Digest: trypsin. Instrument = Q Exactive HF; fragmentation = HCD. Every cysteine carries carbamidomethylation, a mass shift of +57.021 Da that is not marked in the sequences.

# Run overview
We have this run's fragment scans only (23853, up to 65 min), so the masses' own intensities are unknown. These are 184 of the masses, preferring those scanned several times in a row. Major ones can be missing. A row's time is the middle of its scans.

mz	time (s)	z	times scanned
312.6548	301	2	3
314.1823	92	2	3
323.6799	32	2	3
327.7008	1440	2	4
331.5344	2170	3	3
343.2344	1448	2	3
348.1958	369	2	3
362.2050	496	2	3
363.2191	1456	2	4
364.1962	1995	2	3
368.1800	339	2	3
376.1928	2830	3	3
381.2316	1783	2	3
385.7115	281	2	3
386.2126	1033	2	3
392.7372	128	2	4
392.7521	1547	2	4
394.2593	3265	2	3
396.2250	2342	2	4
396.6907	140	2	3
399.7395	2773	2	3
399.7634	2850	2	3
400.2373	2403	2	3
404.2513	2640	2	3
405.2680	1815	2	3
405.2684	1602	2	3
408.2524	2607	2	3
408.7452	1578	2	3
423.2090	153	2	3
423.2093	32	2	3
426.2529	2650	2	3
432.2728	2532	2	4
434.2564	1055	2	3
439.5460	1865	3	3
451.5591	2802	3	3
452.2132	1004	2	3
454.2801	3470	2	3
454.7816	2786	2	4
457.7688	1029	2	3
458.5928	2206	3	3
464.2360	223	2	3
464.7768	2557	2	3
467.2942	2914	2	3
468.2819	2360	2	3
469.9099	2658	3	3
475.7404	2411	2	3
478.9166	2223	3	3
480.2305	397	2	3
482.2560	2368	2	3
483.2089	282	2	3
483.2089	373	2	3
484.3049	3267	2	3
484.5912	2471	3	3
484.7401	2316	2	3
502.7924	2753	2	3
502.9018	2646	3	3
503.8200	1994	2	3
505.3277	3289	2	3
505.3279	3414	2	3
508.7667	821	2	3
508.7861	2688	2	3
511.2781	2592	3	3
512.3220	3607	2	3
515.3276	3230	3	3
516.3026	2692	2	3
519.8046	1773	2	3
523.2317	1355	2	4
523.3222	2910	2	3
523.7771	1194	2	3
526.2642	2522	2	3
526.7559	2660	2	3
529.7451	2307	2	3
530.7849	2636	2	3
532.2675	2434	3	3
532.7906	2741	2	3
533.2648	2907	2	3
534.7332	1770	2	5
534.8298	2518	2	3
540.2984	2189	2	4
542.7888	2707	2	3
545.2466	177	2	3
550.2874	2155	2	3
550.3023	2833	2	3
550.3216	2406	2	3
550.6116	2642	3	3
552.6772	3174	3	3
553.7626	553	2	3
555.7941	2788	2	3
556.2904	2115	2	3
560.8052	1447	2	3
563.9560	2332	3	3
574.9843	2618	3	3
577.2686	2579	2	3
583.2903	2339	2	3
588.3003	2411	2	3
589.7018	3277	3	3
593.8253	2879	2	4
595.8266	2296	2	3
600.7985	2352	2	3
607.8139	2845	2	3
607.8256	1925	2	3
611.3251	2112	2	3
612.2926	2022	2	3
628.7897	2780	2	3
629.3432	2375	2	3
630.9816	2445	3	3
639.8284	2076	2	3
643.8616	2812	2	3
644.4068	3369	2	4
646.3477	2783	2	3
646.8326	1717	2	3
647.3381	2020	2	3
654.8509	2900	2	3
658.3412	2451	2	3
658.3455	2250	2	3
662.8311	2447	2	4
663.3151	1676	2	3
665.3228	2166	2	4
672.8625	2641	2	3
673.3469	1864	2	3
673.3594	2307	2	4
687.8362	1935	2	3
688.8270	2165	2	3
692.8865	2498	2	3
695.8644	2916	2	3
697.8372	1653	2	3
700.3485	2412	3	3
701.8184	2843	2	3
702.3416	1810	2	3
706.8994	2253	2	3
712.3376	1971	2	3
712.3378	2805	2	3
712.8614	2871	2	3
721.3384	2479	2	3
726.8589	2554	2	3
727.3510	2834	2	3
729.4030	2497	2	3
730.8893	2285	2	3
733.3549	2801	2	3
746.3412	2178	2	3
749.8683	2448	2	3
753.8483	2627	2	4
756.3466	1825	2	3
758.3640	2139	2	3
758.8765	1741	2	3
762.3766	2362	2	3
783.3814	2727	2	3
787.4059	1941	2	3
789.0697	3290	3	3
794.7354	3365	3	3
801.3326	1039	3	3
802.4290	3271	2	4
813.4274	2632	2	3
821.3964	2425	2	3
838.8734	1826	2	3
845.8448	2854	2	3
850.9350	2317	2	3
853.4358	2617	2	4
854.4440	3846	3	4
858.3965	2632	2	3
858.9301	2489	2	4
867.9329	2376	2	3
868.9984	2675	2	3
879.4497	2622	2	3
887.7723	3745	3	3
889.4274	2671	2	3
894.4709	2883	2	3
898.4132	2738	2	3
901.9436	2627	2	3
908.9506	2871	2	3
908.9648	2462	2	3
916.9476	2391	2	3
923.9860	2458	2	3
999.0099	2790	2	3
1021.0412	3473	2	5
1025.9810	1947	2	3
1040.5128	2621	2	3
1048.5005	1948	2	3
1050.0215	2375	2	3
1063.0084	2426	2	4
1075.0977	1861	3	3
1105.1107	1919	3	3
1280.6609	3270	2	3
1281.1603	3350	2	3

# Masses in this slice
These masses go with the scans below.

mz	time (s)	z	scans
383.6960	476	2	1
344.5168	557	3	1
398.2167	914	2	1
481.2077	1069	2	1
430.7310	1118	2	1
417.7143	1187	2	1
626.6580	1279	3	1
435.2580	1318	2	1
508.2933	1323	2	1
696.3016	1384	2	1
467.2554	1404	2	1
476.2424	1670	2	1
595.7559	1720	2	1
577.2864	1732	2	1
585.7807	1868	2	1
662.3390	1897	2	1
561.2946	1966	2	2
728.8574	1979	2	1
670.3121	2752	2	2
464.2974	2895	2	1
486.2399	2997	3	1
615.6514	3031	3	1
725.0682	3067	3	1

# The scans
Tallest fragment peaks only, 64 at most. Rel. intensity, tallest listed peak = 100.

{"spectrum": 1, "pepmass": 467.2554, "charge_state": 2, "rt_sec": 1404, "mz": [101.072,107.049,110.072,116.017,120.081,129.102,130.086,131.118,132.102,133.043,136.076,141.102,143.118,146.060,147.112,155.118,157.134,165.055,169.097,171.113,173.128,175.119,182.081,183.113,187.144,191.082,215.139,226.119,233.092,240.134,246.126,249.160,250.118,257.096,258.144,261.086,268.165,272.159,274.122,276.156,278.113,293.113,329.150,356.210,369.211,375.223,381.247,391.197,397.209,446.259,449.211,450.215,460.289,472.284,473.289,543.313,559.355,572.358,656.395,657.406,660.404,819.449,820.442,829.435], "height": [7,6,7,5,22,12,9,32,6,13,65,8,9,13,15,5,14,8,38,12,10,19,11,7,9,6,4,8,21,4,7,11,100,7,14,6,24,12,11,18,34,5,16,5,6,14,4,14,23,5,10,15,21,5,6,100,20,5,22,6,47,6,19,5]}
Annotation:
y1: 147.112
y2: 276.156
y3: 375.223
y4: 446.259
y5: 543.313
y5²⁺: 272.159
y6: 656.395
b2: 278.113
b3: 391.197
y1-H2O: 129.102
y1-NH3: 130.086
y2-H2O: 258.144
b2-NH3: 261.086
a2: 250.118
internal-PA-CO: 141.102
internal-AV-CO: 143.118
internal-PA: 169.097
internal-AV: 171.113
internal-PAV: 268.165
internal-IPAV: 381.247
internal-PAVE: 397.209
immonium Y: 136.076
Proposed peptide: NYIPAVEK
Confidence in the match: 0.99

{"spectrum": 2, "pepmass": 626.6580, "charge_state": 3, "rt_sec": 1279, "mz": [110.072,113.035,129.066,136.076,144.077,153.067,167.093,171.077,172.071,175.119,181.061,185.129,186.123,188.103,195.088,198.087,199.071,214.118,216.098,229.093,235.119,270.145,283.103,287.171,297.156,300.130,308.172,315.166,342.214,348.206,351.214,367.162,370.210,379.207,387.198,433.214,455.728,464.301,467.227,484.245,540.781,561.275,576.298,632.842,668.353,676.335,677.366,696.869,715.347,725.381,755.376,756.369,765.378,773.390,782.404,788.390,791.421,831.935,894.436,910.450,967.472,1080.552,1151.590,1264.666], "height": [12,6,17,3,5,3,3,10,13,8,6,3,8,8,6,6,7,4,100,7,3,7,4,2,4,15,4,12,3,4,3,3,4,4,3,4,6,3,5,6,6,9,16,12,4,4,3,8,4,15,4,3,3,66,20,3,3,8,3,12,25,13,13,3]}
Annotation:
y1: 175.119
y4: 433.214
y6: 561.275
y8: 773.390
y8²⁺: 387.198
y9: 910.450
y9²⁺: 455.728
y10: 967.472
y10²⁺: 484.245
y11: 1080.552
y11²⁺: 540.781
y12: 1151.590
y12²⁺: 576.298
y13: 1264.666
y13²⁺: 632.842
y14²⁺: 668.353
y15²⁺: 696.869
y16²⁺: 725.381
y17²⁺: 782.404
y18²⁺: 831.935
b2: 216.098
b3: 315.166
y8-H2O: 755.376
y8-NH3: 756.369
b2-H2O: 198.087
b2-NH3: 199.071
b3-H2O: 297.156
a2: 188.103
a3: 287.171
internal-GA: 129.066
internal-NG-CO: 144.077
internal-GH-CO: 167.093
internal-NG: 172.071
internal-AI: 185.129
internal-NV-CO: 186.123
internal-GH: 195.088
internal-NV: 214.118
internal-NGG: 229.093
internal-P[+15.9949]VG: 270.145
internal-NGGA: 300.130
internal-LGH: 308.172
internal-ALGH: 379.207
immonium H: 110.072
Proposed peptide: TNVNGGAIALGHP[+15.9949]VGASGNR
Confidence in the match: 0.50
Alternatives: another sequence or form 0.50

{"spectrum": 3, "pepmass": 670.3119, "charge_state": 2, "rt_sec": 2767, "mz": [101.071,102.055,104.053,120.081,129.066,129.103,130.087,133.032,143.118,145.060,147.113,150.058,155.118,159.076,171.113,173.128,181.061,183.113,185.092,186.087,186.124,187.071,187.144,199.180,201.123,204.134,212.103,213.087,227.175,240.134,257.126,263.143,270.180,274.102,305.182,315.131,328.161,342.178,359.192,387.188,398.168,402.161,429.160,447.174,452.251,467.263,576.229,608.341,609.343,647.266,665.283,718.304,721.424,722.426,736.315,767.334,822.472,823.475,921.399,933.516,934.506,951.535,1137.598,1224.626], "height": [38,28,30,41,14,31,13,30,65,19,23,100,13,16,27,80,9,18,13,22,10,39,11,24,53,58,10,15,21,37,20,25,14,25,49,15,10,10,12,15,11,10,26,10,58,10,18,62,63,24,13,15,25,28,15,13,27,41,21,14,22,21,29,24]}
Annotation:
y1: 150.058
y2: 263.143
b4: 447.174
b6: 665.283
b7: 736.315
b9: 921.399
b2-H2O: 213.087
b4-H2O: 429.160
b5-H2O: 576.229
b6-H2O: 647.266
b7-H2O: 718.304
a1: 102.055
internal-AGQ: 257.126
internal-VGI: 270.180
internal-AAGQ: 328.161
internal-GQVG: 342.178
immonium Q: 101.071
immonium M: 104.053
immonium F: 120.081
Proposed peptide: ETTDFAAGQVGIM
Confidence in the match: 0.99

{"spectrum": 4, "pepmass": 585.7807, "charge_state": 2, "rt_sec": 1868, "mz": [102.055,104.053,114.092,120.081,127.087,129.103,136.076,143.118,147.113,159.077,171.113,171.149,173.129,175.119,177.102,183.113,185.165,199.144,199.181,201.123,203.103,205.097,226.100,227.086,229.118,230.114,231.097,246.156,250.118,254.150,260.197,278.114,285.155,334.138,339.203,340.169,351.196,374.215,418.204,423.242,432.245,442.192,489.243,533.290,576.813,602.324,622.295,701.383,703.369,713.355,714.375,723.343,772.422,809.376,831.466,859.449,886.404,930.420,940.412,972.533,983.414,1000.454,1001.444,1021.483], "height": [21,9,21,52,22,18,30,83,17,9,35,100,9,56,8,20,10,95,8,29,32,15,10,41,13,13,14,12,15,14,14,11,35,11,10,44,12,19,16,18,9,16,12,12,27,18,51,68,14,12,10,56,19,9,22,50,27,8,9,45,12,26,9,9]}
Annotation:
y1: 175.119
y4: 418.204
y6: 622.295
y7: 723.343
y8: 886.404
y9: 1000.454
b2: 171.113
b3: 285.155
y9-NH3: 983.414
a2: 143.118
immonium F: 120.081
immonium Y: 136.076
Proposed peptide: GINYTGFGADR
Confidence in the match: 0.99
Probably co-isolated: VVISAPATGDLK (2+), giving y1 147.113, b2 199.144, y2 260.197, y4 432.245, y5 533.290, y7 701.383, y8 772.422, y9 859.449, y10 972.533

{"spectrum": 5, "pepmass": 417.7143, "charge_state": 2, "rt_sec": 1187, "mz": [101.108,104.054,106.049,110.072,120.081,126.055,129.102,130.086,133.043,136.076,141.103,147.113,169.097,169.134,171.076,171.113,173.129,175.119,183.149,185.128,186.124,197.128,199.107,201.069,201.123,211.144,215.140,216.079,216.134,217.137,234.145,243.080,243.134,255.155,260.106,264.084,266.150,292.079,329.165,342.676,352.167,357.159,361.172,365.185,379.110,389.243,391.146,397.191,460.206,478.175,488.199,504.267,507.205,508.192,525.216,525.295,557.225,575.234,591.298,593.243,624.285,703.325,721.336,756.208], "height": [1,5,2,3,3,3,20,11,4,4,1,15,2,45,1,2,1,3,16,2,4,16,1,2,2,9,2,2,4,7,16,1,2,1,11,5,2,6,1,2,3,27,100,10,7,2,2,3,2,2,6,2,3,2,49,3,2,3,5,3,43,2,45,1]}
Annotation:
y1: 147.113
y2: 234.145
y3: 365.185
y4: 525.216
y5: 624.285
y6: 721.336
y6²⁺: 361.172
b2: 211.144
y1-H2O: 129.102
y1-NH3: 130.086
y2-H2O: 216.134
y4-H2O: 507.205
y4-NH3: 508.192
y6-H2O: 703.325
y6-H2O²⁺: 352.167
a2: 183.149
internal-PV-CO: 169.134
internal-PV: 197.128
internal-VC: 260.106
internal-CM-CO: 264.084
internal-CM: 292.079
internal-PVC: 357.159
internal-CMS: 379.110
internal-VCM: 391.146
internal-PVCM: 488.199
internal-PVCMS: 575.234
immonium K: 101.108
immonium M: 104.054
immonium C(cam): 133.043
Proposed peptide: LPVCMSK
Confidence in the match: 0.99

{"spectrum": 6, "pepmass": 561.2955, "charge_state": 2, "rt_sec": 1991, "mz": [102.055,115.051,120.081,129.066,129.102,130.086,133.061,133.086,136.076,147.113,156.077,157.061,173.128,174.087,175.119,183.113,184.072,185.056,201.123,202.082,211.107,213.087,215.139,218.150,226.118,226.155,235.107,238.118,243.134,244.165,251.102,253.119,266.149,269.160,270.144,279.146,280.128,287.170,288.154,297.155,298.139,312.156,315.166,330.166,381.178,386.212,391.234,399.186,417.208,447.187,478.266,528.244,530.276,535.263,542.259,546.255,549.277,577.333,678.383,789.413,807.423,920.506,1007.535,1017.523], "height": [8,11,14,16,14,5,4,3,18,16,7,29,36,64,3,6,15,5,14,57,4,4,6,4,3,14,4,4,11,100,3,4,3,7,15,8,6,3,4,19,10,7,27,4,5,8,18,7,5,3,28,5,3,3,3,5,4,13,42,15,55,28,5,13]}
Annotation:
y1: 147.113
y2: 244.165
y3: 391.234
y4: 478.266
y5: 577.333
y6: 678.383
y7: 807.423
y8: 920.506
y9: 1007.535
b2: 202.082
b3: 315.166
y1-H2O: 129.102
y1-NH3: 130.086
y2-H2O: 226.155
y7-H2O: 789.413
b2-H2O: 184.072
b2-NH3: 185.056
b3-H2O: 297.155
b3-NH3: 298.139
a2: 174.087
a3: 287.170
internal-SL-CO: 173.128
internal-SL-H2O: 183.113
internal-SL: 201.123
internal-LE-CO: 215.139
internal-SF: 235.107
internal-LE: 243.134
internal-TVS-H2O: 270.144
internal-TVS: 288.154
internal-SLE-H2O: 312.156
internal-SLE: 330.166
immonium E: 102.055
immonium F: 120.081
Proposed peptide: NSLETVSFPK
Confidence in the match: 0.99

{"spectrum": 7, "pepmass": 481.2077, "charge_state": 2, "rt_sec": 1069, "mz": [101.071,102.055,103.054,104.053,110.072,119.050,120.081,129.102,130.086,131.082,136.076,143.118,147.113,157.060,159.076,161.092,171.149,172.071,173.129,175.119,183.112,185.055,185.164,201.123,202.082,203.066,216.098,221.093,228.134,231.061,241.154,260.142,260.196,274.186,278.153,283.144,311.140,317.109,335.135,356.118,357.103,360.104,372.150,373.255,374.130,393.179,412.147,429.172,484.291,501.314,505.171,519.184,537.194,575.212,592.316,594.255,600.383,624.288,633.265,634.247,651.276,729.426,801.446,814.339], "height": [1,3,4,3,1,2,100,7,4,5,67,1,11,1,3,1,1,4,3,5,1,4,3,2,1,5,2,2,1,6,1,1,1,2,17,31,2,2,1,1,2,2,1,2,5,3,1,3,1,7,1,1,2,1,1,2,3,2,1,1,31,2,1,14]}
Annotation:
y1: 147.113
y2: 278.153
y3: 393.179
y5: 594.255
y6: 651.276
y7: 814.339
b2: 311.140
y1-H2O: 129.102
y1-NH3: 130.086
y2-H2O: 260.142
y6-H2O: 633.265
y6-NH3: 634.247
a2: 283.144
internal-GN: 172.071
internal-SD-H2O: 185.055
internal-NS: 202.082
internal-SD: 203.066
internal-YG: 221.093
internal-NSD: 317.109
internal-YGN: 335.135
internal-GNSD: 374.130
immonium M: 104.053
immonium F: 120.081
immonium Y: 136.076
Proposed peptide: FYGNSDMK
Confidence in the match: 0.99

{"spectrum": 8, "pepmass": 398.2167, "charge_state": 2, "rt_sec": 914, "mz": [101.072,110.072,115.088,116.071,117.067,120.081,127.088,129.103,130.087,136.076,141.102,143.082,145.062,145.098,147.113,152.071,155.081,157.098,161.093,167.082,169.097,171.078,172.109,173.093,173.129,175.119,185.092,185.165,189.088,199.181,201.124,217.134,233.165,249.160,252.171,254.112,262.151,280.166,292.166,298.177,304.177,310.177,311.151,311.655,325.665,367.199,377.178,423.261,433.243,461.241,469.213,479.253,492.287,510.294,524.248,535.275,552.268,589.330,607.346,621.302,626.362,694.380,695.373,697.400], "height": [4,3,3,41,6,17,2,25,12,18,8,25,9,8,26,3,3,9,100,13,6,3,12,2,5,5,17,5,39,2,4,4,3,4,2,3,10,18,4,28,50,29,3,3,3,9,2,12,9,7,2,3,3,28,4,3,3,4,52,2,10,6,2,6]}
Annotation:
y1: 147.113
y2: 310.177
y3: 423.261
y4: 510.294
y5: 607.346
y5²⁺: 304.177
y6: 694.380
b2: 189.088
y1-H2O: 129.103
y1-NH3: 130.087
y2-H2O: 292.166
y4-H2O: 492.287
y5-H2O: 589.330
b2-H2O: 171.078
a2: 161.093
internal-SP-CO: 157.098
internal-SP-H2O: 167.082
internal-SL-CO: 173.129
internal-SP: 185.092
internal-SL: 201.124
internal-PSL-H2O: 280.166
internal-PSL: 298.177
internal-PSLY: 461.241
immonium Y: 136.076
Proposed peptide: TSPSLYK
Confidence in the match: 0.99

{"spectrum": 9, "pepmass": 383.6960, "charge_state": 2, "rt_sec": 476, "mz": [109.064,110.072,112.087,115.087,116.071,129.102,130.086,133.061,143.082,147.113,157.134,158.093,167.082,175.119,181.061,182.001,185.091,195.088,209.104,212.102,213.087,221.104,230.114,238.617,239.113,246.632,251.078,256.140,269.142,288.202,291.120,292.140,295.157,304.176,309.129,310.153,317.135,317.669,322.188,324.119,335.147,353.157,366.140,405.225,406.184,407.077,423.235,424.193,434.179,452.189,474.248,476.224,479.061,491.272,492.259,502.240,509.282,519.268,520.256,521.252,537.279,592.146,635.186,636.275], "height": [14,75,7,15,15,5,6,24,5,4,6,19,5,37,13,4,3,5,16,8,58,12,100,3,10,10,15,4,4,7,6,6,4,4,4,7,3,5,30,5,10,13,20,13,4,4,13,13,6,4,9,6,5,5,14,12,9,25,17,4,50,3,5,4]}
Annotation:
y1: 133.061
y2: 230.114
b3: 322.188
b4: 423.235
b5: 537.279
b5²⁺: 269.142
b6²⁺: 317.669
y2-H2O: 212.102
y2-NH3: 213.087
y6-NH3: 636.275
b3-H2O: 304.176
b4-H2O: 405.225
b5-H2O: 519.268
b5-NH3: 520.256
a2: 157.134
a5: 509.282
internal-AH: 209.104
internal-HT-H2O: 221.104
internal-HT: 239.113
internal-AHT-H2O: 292.140
internal-AHT: 310.153
internal-HTN-H2O: 335.147
internal-HTN: 353.157
internal-AHTN: 424.193
immonium H: 110.072
Proposed peptide: IAHTNPN
Confidence in the match: 0.85
Alternatives: another sequence or form 0.15

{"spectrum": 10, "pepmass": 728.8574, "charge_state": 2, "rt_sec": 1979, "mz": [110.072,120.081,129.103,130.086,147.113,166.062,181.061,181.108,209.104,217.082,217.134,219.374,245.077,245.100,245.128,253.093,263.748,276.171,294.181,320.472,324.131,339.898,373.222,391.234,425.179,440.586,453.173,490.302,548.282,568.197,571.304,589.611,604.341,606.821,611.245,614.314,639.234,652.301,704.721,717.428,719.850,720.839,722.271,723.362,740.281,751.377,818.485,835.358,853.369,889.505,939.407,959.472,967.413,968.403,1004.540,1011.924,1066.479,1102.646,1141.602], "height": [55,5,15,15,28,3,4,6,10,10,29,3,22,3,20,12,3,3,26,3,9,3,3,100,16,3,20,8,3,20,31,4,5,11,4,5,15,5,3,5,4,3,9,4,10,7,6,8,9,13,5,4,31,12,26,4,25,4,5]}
Annotation:
y1: 147.113
y2: 294.181
y3: 391.234
y4: 490.302
y5: 604.341
y6: 717.428
y7: 818.485
y8: 889.505
y9: 1004.540
y10: 1141.602
y10²⁺: 571.304
y11²⁺: 606.821
b2: 245.077
b4: 453.173
b5: 568.197
b6: 639.234
b7: 740.281
b8: 853.369
b9: 967.413
b10: 1066.479
y1-H2O: 129.103
y1-NH3: 130.086
y2-H2O: 276.171
y3-H2O: 373.222
b7-H2O: 722.271
b8-H2O: 835.358
a2: 217.082
a4: 425.179
a6: 611.245
precursor-H2O²⁺: 719.850
internal-AH-CO: 181.108
internal-AH: 209.104
internal-PF-CO: 217.134
internal-PF: 245.128
internal-HD: 253.093
internal-AHD: 324.131
immonium H: 110.072
immonium F: 120.081
Proposed peptide: DEAHDATLNVPFK
Confidence in the match: 0.99

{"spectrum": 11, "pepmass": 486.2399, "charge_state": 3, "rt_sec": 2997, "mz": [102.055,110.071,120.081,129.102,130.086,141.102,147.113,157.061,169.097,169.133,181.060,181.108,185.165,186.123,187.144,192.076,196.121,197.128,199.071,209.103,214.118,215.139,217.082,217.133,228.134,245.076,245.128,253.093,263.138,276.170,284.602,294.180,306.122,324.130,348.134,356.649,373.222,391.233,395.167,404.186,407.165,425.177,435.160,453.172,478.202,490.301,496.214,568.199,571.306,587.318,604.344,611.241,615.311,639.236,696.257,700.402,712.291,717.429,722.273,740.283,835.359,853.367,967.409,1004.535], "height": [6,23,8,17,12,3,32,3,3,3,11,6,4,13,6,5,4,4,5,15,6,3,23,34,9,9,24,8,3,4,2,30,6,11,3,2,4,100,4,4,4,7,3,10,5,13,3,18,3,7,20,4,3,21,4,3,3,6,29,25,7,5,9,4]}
The same neutral mass as scan 10, in a different charge state, but 17 min later. The peaks in common include scan 10's y1, y2, y3, y4, y5, y6, y9 and y10²⁺.
Annotation:
y1: 147.113
y2: 294.180
y3: 391.233
y3²⁺: 196.121
y4: 490.301
y5: 604.344
y6: 717.429
y9: 1004.535
y10²⁺: 571.306
b2: 245.076
b4: 453.172
b5: 568.199
b5²⁺: 284.602
b6: 639.236
b7: 740.283
b8: 853.367
b9: 967.409
y1-H2O: 129.102
y1-NH3: 130.086
y2-H2O: 276.170
y3-H2O: 373.222
y5-NH3: 587.318
y6-NH3: 700.402
b4-H2O: 435.160
b7-H2O: 722.273
b8-H2O: 835.359
a2: 217.082
a4: 425.177
a6: 611.241
a7: 712.291
internal-VP-CO: 169.133
internal-AH-CO: 181.108
internal-NV-CO: 186.123
internal-TL-CO: 187.144
internal-VP: 197.128
internal-AH: 209.103
internal-NV: 214.118
internal-TL: 215.139
internal-PF-CO: 217.133
internal-LN: 228.134
internal-PF: 245.128
internal-HD: 253.093
internal-AHD: 324.130
internal-AHDA: 395.167
immonium E: 102.055
immonium H: 110.071
immonium F: 120.081
Proposed peptide: DEAHDATLNVPFK
Confidence in the match: 0.99

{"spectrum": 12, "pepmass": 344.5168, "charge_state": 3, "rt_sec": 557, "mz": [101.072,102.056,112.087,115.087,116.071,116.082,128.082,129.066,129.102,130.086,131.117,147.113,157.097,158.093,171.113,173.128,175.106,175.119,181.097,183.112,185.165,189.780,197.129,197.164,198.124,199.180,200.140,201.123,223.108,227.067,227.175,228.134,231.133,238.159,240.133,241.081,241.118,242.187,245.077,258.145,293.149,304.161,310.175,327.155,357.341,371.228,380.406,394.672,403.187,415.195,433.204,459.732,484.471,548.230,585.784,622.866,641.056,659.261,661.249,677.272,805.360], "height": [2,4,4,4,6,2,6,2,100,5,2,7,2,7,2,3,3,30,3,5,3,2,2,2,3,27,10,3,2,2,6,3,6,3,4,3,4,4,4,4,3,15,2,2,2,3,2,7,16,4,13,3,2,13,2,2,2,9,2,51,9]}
Annotation:
y1: 175.119
y2: 304.161
y3: 433.204
y4: 548.230
y5: 677.272
y6: 805.360
y6²⁺: 403.187
y7²⁺: 459.732
b2: 227.175
y1-NH3: 158.093
y3-H2O: 415.195
y5-H2O: 659.261
y6-NH3²⁺: 394.672
a2: 199.180
internal-ED-H2O: 227.067
internal-KE-H2O: 240.133
internal-LK: 242.187
internal-ED: 245.077
internal-KE: 258.145
internal-LKE: 371.228
immonium E: 102.056
immonium R-NH3: 112.087
Proposed peptide: ILKEDEER
Confidence in the match: 0.99

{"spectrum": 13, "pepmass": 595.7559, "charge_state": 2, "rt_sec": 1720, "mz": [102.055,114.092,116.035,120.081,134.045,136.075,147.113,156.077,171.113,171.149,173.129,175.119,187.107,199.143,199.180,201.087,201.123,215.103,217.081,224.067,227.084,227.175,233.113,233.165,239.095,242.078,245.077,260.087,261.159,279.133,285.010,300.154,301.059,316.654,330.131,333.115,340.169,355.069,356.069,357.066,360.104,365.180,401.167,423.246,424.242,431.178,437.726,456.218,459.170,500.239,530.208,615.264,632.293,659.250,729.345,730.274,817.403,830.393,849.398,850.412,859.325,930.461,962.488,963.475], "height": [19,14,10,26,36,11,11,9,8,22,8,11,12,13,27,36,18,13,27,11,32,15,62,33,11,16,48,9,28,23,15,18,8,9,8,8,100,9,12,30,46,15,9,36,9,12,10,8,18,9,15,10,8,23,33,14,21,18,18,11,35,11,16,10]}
Annotation:
y1: 134.045
y2: 233.113
b2: 245.077
b3: 360.104
b4: 459.170
b5: 530.208
b6: 659.250
b8: 859.325
y1-H2O: 116.035
y2-H2O: 215.103
a2: 217.081
a4: 431.178
internal-VAE: 300.154
internal-EAE: 330.131
internal-AEAE: 401.167
immonium E: 102.055
Proposed peptide: DEDVAEAEVVD
Confidence in the match: 0.99

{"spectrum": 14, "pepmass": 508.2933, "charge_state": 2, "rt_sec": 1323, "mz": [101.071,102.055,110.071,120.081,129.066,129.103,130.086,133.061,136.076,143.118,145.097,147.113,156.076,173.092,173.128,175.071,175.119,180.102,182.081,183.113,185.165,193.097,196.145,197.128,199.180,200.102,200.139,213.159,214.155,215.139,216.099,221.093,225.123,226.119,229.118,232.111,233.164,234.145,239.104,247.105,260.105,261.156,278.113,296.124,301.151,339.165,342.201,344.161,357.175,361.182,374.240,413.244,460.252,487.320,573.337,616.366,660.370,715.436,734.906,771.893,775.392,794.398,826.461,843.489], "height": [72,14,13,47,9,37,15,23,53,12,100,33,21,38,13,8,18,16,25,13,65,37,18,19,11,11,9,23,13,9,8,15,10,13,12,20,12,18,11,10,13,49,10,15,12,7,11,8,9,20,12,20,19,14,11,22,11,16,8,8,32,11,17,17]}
Annotation:
y1: 147.113
y2: 261.156
y3: 374.240
y4: 487.320
y5: 616.366
y6: 715.436
y7: 843.489
b2: 173.092
b3: 301.151
y1-H2O: 129.103
y1-NH3: 130.086
y7-NH3: 826.461
y7-H2O²⁺: 413.244
a2: 145.097
internal-VEL: 342.201
immonium Q: 101.071
immonium E: 102.055
Proposed peptide: TAQVELINK
Confidence in the match: 0.99
Probably co-isolated: QLDSIVGER (2+), giving y1 175.119, b3 357.175, y3 361.182, y4 460.252, y5 573.337, y6 660.370, y7 775.392

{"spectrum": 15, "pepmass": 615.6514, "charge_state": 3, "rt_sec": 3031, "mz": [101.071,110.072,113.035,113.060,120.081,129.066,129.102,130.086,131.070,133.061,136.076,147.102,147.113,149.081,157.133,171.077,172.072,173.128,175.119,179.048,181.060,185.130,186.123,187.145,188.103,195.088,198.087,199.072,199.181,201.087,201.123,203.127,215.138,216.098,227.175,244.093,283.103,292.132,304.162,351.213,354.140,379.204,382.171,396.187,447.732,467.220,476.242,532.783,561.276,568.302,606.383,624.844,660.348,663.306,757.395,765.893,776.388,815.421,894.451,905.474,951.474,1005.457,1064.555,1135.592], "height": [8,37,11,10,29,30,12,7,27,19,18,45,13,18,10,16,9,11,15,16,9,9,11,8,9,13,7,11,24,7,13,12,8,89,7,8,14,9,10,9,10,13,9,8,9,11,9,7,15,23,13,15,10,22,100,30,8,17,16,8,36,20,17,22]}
Annotation:
y1: 175.119
y6: 561.276
y7: 660.348
y8: 757.395
y8²⁺: 379.204
y9²⁺: 447.732
y10²⁺: 476.242
y11: 1064.555
y11²⁺: 532.783
y12: 1135.592
y12²⁺: 568.302
y13²⁺: 624.844
y17²⁺: 765.893
y18²⁺: 815.421
b2: 216.098
b10: 894.451
b11: 951.474
b2-H2O: 198.087
b2-NH3: 199.072
a2: 188.103
internal-GA-CO: 101.071
internal-GA: 129.066
internal-AI-CO: 157.133
internal-GN: 172.072
internal-AI: 185.130
internal-GH: 195.088
internal-N[-17.0265]GGA: 283.103
immonium H: 110.072
Proposed peptide: TNVN[-17.0265]GGAIALGHPVGASGNR
Confidence in the match: 0.70
Alternatives: another sequence or form 0.30

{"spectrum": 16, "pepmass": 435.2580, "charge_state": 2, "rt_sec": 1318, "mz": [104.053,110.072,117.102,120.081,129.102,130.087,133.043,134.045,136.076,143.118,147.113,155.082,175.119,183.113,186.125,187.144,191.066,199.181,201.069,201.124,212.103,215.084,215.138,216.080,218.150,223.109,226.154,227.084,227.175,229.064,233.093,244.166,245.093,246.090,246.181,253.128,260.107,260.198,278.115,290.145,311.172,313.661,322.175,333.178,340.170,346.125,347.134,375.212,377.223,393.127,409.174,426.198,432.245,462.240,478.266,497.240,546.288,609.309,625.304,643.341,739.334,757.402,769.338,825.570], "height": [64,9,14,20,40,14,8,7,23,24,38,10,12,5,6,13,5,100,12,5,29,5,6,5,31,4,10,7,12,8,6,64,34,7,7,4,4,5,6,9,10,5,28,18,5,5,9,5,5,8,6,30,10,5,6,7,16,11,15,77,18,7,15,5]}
Annotation:
y1: 147.113
y2: 218.150
y3: 333.178
y4: 432.245
y5: 546.288
y6: 643.341
y6²⁺: 322.175
b2: 227.175
y1-H2O: 129.102
y1-NH3: 130.087
y2-NH3: 201.124
y6-NH3²⁺: 313.661
a2: 199.181
internal-PNV: 311.172
internal-PNVD: 426.198
Proposed peptide: LIPNVDAK
Confidence in the match: 0.99

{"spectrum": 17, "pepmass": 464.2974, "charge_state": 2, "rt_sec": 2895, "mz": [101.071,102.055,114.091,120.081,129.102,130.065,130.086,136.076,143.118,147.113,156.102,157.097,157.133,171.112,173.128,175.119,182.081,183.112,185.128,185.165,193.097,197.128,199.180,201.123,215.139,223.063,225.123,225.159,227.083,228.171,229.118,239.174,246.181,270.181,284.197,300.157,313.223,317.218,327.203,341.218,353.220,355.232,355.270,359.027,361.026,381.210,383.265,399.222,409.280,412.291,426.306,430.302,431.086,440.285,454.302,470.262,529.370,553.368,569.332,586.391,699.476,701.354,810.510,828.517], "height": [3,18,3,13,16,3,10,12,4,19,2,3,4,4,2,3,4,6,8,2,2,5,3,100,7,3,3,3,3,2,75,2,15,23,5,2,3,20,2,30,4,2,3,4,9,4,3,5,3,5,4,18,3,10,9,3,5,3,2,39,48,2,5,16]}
Annotation:
y1: 147.113
y2: 246.181
y3: 317.218
y4: 430.302
y5: 529.370
y6: 586.391
y7: 699.476
y8: 828.517
b2: 229.118
b4: 399.222
y1-H2O: 129.102
y1-NH3: 130.086
y2-H2O: 228.171
y4-H2O: 412.291
y8-H2O: 810.510
b4-H2O: 381.210
a2: 201.123
internal-IG-CO: 143.118
internal-GV: 157.097
internal-IA-CO: 157.133
internal-IG: 171.112
internal-IA: 185.128
internal-IGV: 270.181
internal-VIA: 284.197
internal-EIG: 300.157
internal-GVIA: 341.218
internal-IGVI: 383.265
immonium E: 102.055
Proposed peptide: VEIGVIAVK
Confidence in the match: 0.99

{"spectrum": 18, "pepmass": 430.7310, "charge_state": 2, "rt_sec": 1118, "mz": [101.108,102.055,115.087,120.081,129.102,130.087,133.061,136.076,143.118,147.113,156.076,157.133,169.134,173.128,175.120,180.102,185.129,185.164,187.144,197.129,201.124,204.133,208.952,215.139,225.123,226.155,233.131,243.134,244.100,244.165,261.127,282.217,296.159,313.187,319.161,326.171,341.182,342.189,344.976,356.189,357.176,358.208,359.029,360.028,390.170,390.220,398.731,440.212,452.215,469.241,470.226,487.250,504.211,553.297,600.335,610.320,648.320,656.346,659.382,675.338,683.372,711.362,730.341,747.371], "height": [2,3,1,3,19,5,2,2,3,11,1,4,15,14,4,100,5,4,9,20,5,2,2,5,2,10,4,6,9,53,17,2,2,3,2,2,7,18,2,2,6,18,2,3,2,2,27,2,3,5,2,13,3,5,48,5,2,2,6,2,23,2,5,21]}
Annotation:
y1: 147.113
y2: 244.165
y3: 358.208
y4: 487.250
y5: 600.335
y6: 747.371
b2: 261.127
y1-H2O: 129.102
y1-NH3: 130.087
y2-H2O: 226.155
y3-NH3: 341.182
y4-H2O: 469.241
y4-NH3: 470.226
y6-CH4SO: 683.372
y6-NH3: 730.341
b2-CH4SO: 197.129
b5-CH4SO: 553.297
a2: 233.131
precursor-CH4SO²⁺: 398.731
internal-LEN: 357.176
internal-M[+15.9949]LE: 390.170
internal-M[+15.9949]LEN: 504.211
immonium K: 101.108
immonium E: 102.055
Proposed peptide: LM[+15.9949]LENPK
Confidence in the match: 0.99

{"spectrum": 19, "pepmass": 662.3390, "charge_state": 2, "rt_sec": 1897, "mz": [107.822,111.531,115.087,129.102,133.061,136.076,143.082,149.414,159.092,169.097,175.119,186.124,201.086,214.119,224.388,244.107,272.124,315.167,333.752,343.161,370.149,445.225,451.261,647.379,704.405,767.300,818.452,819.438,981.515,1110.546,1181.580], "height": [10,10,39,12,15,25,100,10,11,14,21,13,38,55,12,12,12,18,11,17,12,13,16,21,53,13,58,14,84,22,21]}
Annotation:
y1: 175.119
y3: 451.261
y5: 647.379
y6: 704.405
y7: 818.452
y8: 981.515
y9: 1110.546
y10: 1181.580
b2: 143.082
b3: 214.119
b4: 343.161
a2: 115.087
a3: 186.124
a4: 315.167
internal-AE: 201.086
internal-AAE: 272.124
immonium Y: 136.076
Proposed peptide: AAAEYNGPVYLR
Confidence in the match: 0.99

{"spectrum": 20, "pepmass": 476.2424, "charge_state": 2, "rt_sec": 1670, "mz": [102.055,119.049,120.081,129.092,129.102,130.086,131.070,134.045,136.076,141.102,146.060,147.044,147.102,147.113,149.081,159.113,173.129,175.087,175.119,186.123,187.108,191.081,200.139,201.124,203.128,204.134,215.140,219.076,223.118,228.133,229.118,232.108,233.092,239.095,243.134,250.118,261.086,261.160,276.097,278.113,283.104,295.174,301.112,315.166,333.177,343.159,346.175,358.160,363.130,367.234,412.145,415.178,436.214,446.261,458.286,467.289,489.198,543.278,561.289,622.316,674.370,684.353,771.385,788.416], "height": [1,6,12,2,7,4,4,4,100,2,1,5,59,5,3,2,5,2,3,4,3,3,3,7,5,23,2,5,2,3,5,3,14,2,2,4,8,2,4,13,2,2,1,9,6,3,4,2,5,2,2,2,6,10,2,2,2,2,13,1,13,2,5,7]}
Annotation:
y1: 147.113
y2: 204.134
y3: 333.177
y4: 446.261
y5: 561.289
y6: 674.370
y7: 788.416
b2: 278.113
y1-H2O: 129.102
y1-NH3: 130.086
y2-H2O: 186.123
y2-NH3: 187.108
y3-H2O: 315.166
y5-H2O: 543.278
y7-NH3: 771.385
b2-NH3: 261.086
b4-NH3: 489.198
a2: 250.118
internal-NI-CO: 200.139
internal-ID-CO: 201.124
internal-LE-CO: 215.140
internal-NI: 228.133
internal-ID: 229.118
internal-LE: 243.134
internal-NID: 343.159
internal-DLE: 358.160
immonium E: 102.055
immonium Y: 136.076
Proposed peptide: YNIDLEGK
Confidence in the match: 0.99

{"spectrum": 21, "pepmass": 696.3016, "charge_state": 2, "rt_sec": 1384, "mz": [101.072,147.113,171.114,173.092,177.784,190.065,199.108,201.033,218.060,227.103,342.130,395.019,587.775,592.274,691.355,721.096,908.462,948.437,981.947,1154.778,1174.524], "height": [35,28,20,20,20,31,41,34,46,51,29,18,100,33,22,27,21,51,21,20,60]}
Annotation:
y1: 147.113
y5: 592.274
y6: 691.355
y9: 948.437
y11: 1174.524
y11²⁺: 587.775
b2: 218.060
a2: 190.065
internal-AV: 171.114
internal-PE-CO: 199.108
internal-PE: 227.103
internal-PED: 342.130
Proposed peptide: GCPEDAAVCAVDK
Confidence in the match: 0.85
Alternatives: another sequence or form 0.15

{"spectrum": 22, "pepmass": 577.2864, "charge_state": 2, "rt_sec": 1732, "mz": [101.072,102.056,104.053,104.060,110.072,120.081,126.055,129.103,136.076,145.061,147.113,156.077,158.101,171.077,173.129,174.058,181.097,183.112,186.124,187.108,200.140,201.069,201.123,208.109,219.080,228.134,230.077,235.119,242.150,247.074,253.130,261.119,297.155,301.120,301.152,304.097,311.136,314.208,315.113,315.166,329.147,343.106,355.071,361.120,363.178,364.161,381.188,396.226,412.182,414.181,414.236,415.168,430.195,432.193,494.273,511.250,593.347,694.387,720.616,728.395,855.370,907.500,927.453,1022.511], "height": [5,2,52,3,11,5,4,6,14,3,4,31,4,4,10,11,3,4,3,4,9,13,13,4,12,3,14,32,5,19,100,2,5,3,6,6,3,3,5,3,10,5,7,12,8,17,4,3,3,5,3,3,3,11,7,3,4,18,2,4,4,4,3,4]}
Annotation:
y1: 156.077
y2: 253.130
y3: 381.188
y4: 494.273
y5: 593.347
y6: 694.387
y9: 907.500
b2: 247.074
b3: 304.097
b4: 361.120
y2-H2O: 235.119
y3-H2O: 363.178
y3-NH3: 364.161
b4-H2O: 343.106
a2: 219.080
internal-VT-CO: 173.129
internal-VT-H2O: 183.112
internal-VT: 201.123
internal-DGG: 230.077
internal-LQ: 242.150
internal-TVL: 314.208
internal-GGVT: 315.166
internal-DGGV: 329.147
immonium Q: 101.072
immonium M: 104.053
immonium H: 110.072
Proposed peptide: MDGGVTVLQPH
Confidence in the match: 0.99

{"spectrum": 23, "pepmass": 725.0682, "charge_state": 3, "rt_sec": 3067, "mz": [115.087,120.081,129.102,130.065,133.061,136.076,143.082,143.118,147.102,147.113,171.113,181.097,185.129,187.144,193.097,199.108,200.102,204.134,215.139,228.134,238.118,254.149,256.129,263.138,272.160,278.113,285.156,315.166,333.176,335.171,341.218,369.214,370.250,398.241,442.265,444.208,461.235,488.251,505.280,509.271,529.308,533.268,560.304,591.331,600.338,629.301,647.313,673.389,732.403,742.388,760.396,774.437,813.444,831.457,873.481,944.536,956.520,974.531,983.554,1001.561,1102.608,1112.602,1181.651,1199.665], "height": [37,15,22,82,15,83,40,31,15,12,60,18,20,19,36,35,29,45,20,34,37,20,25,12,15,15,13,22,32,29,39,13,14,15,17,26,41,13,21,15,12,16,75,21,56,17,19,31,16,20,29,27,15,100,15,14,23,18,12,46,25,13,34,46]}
Annotation:
y1: 147.113
y2: 204.134
y3: 333.176
y4: 461.235
y5: 560.304
y6: 673.389
y7: 774.437
y8: 831.457
y9: 944.536
y10: 1001.561
y11: 1102.608
y12: 1199.665
y12²⁺: 600.338
b2: 143.082
b3: 200.102
b6: 533.268
b8: 647.313
b9: 760.396
b10: 873.481
b11: 974.531
y1-H2O: 129.102
y3-H2O: 315.166
y4-NH3: 444.208
y8-H2O: 813.444
y10-H2O: 983.554
y12-H2O: 1181.651
y12-H2O²⁺: 591.331
b8-H2O: 629.301
b9-H2O: 742.388
b11-H2O: 956.520
a2: 115.087
a6: 505.280
a9: 732.403
internal-GL-CO: 143.118
internal-GL: 171.113
internal-TP-H2O: 181.097
internal-LT-CO: 187.144
internal-TP: 199.108
internal-LT: 215.139
internal-VQ: 228.134
internal-PTG-H2O: 238.118
internal-TGL-H2O: 254.149
internal-PTG: 256.129
internal-TGL: 272.160
internal-GYG: 278.113
internal-GLGG: 285.156
internal-IVQ: 341.218
internal-PTGL: 369.214
internal-TIVQ: 442.265
immonium Y: 136.076
Proposed peptide: AAGYGLGGILTPTGLGTIVQEGK
Confidence in the match: 0.99

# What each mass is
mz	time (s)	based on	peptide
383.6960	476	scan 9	IAHTNPN
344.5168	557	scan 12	ILKEDEER
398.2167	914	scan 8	TSPSLYK
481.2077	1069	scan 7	FYGNSDMK
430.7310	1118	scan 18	LM[+15.9949]LENPK
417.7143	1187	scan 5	LPVCMSK
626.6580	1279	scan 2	TNVNGGAIALGHP[+15.9949]VGASGNR (uncertain)
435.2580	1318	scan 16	LIPNVDAK
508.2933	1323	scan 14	TAQVELINK
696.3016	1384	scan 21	GCPEDAAVCAVDK
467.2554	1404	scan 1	NYIPAVEK
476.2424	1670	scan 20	YNIDLEGK
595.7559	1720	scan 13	DEDVAEAEVVD
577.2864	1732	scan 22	MDGGVTVLQPH
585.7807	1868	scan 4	GINYTGFGADR
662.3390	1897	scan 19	AAAEYNGPVYLR
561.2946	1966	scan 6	NSLETVSFPK
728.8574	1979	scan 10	DEAHDATLNVPFK
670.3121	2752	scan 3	ETTDFAAGQVGIM
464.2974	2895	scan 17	VEIGVIAVK
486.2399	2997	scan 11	DEAHDATLNVPFK
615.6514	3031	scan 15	TNVN[-17.0265]GGAIALGHPVGASGNR (uncertain)
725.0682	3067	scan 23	AAGYGLGGILTPTGLGTIVQEGK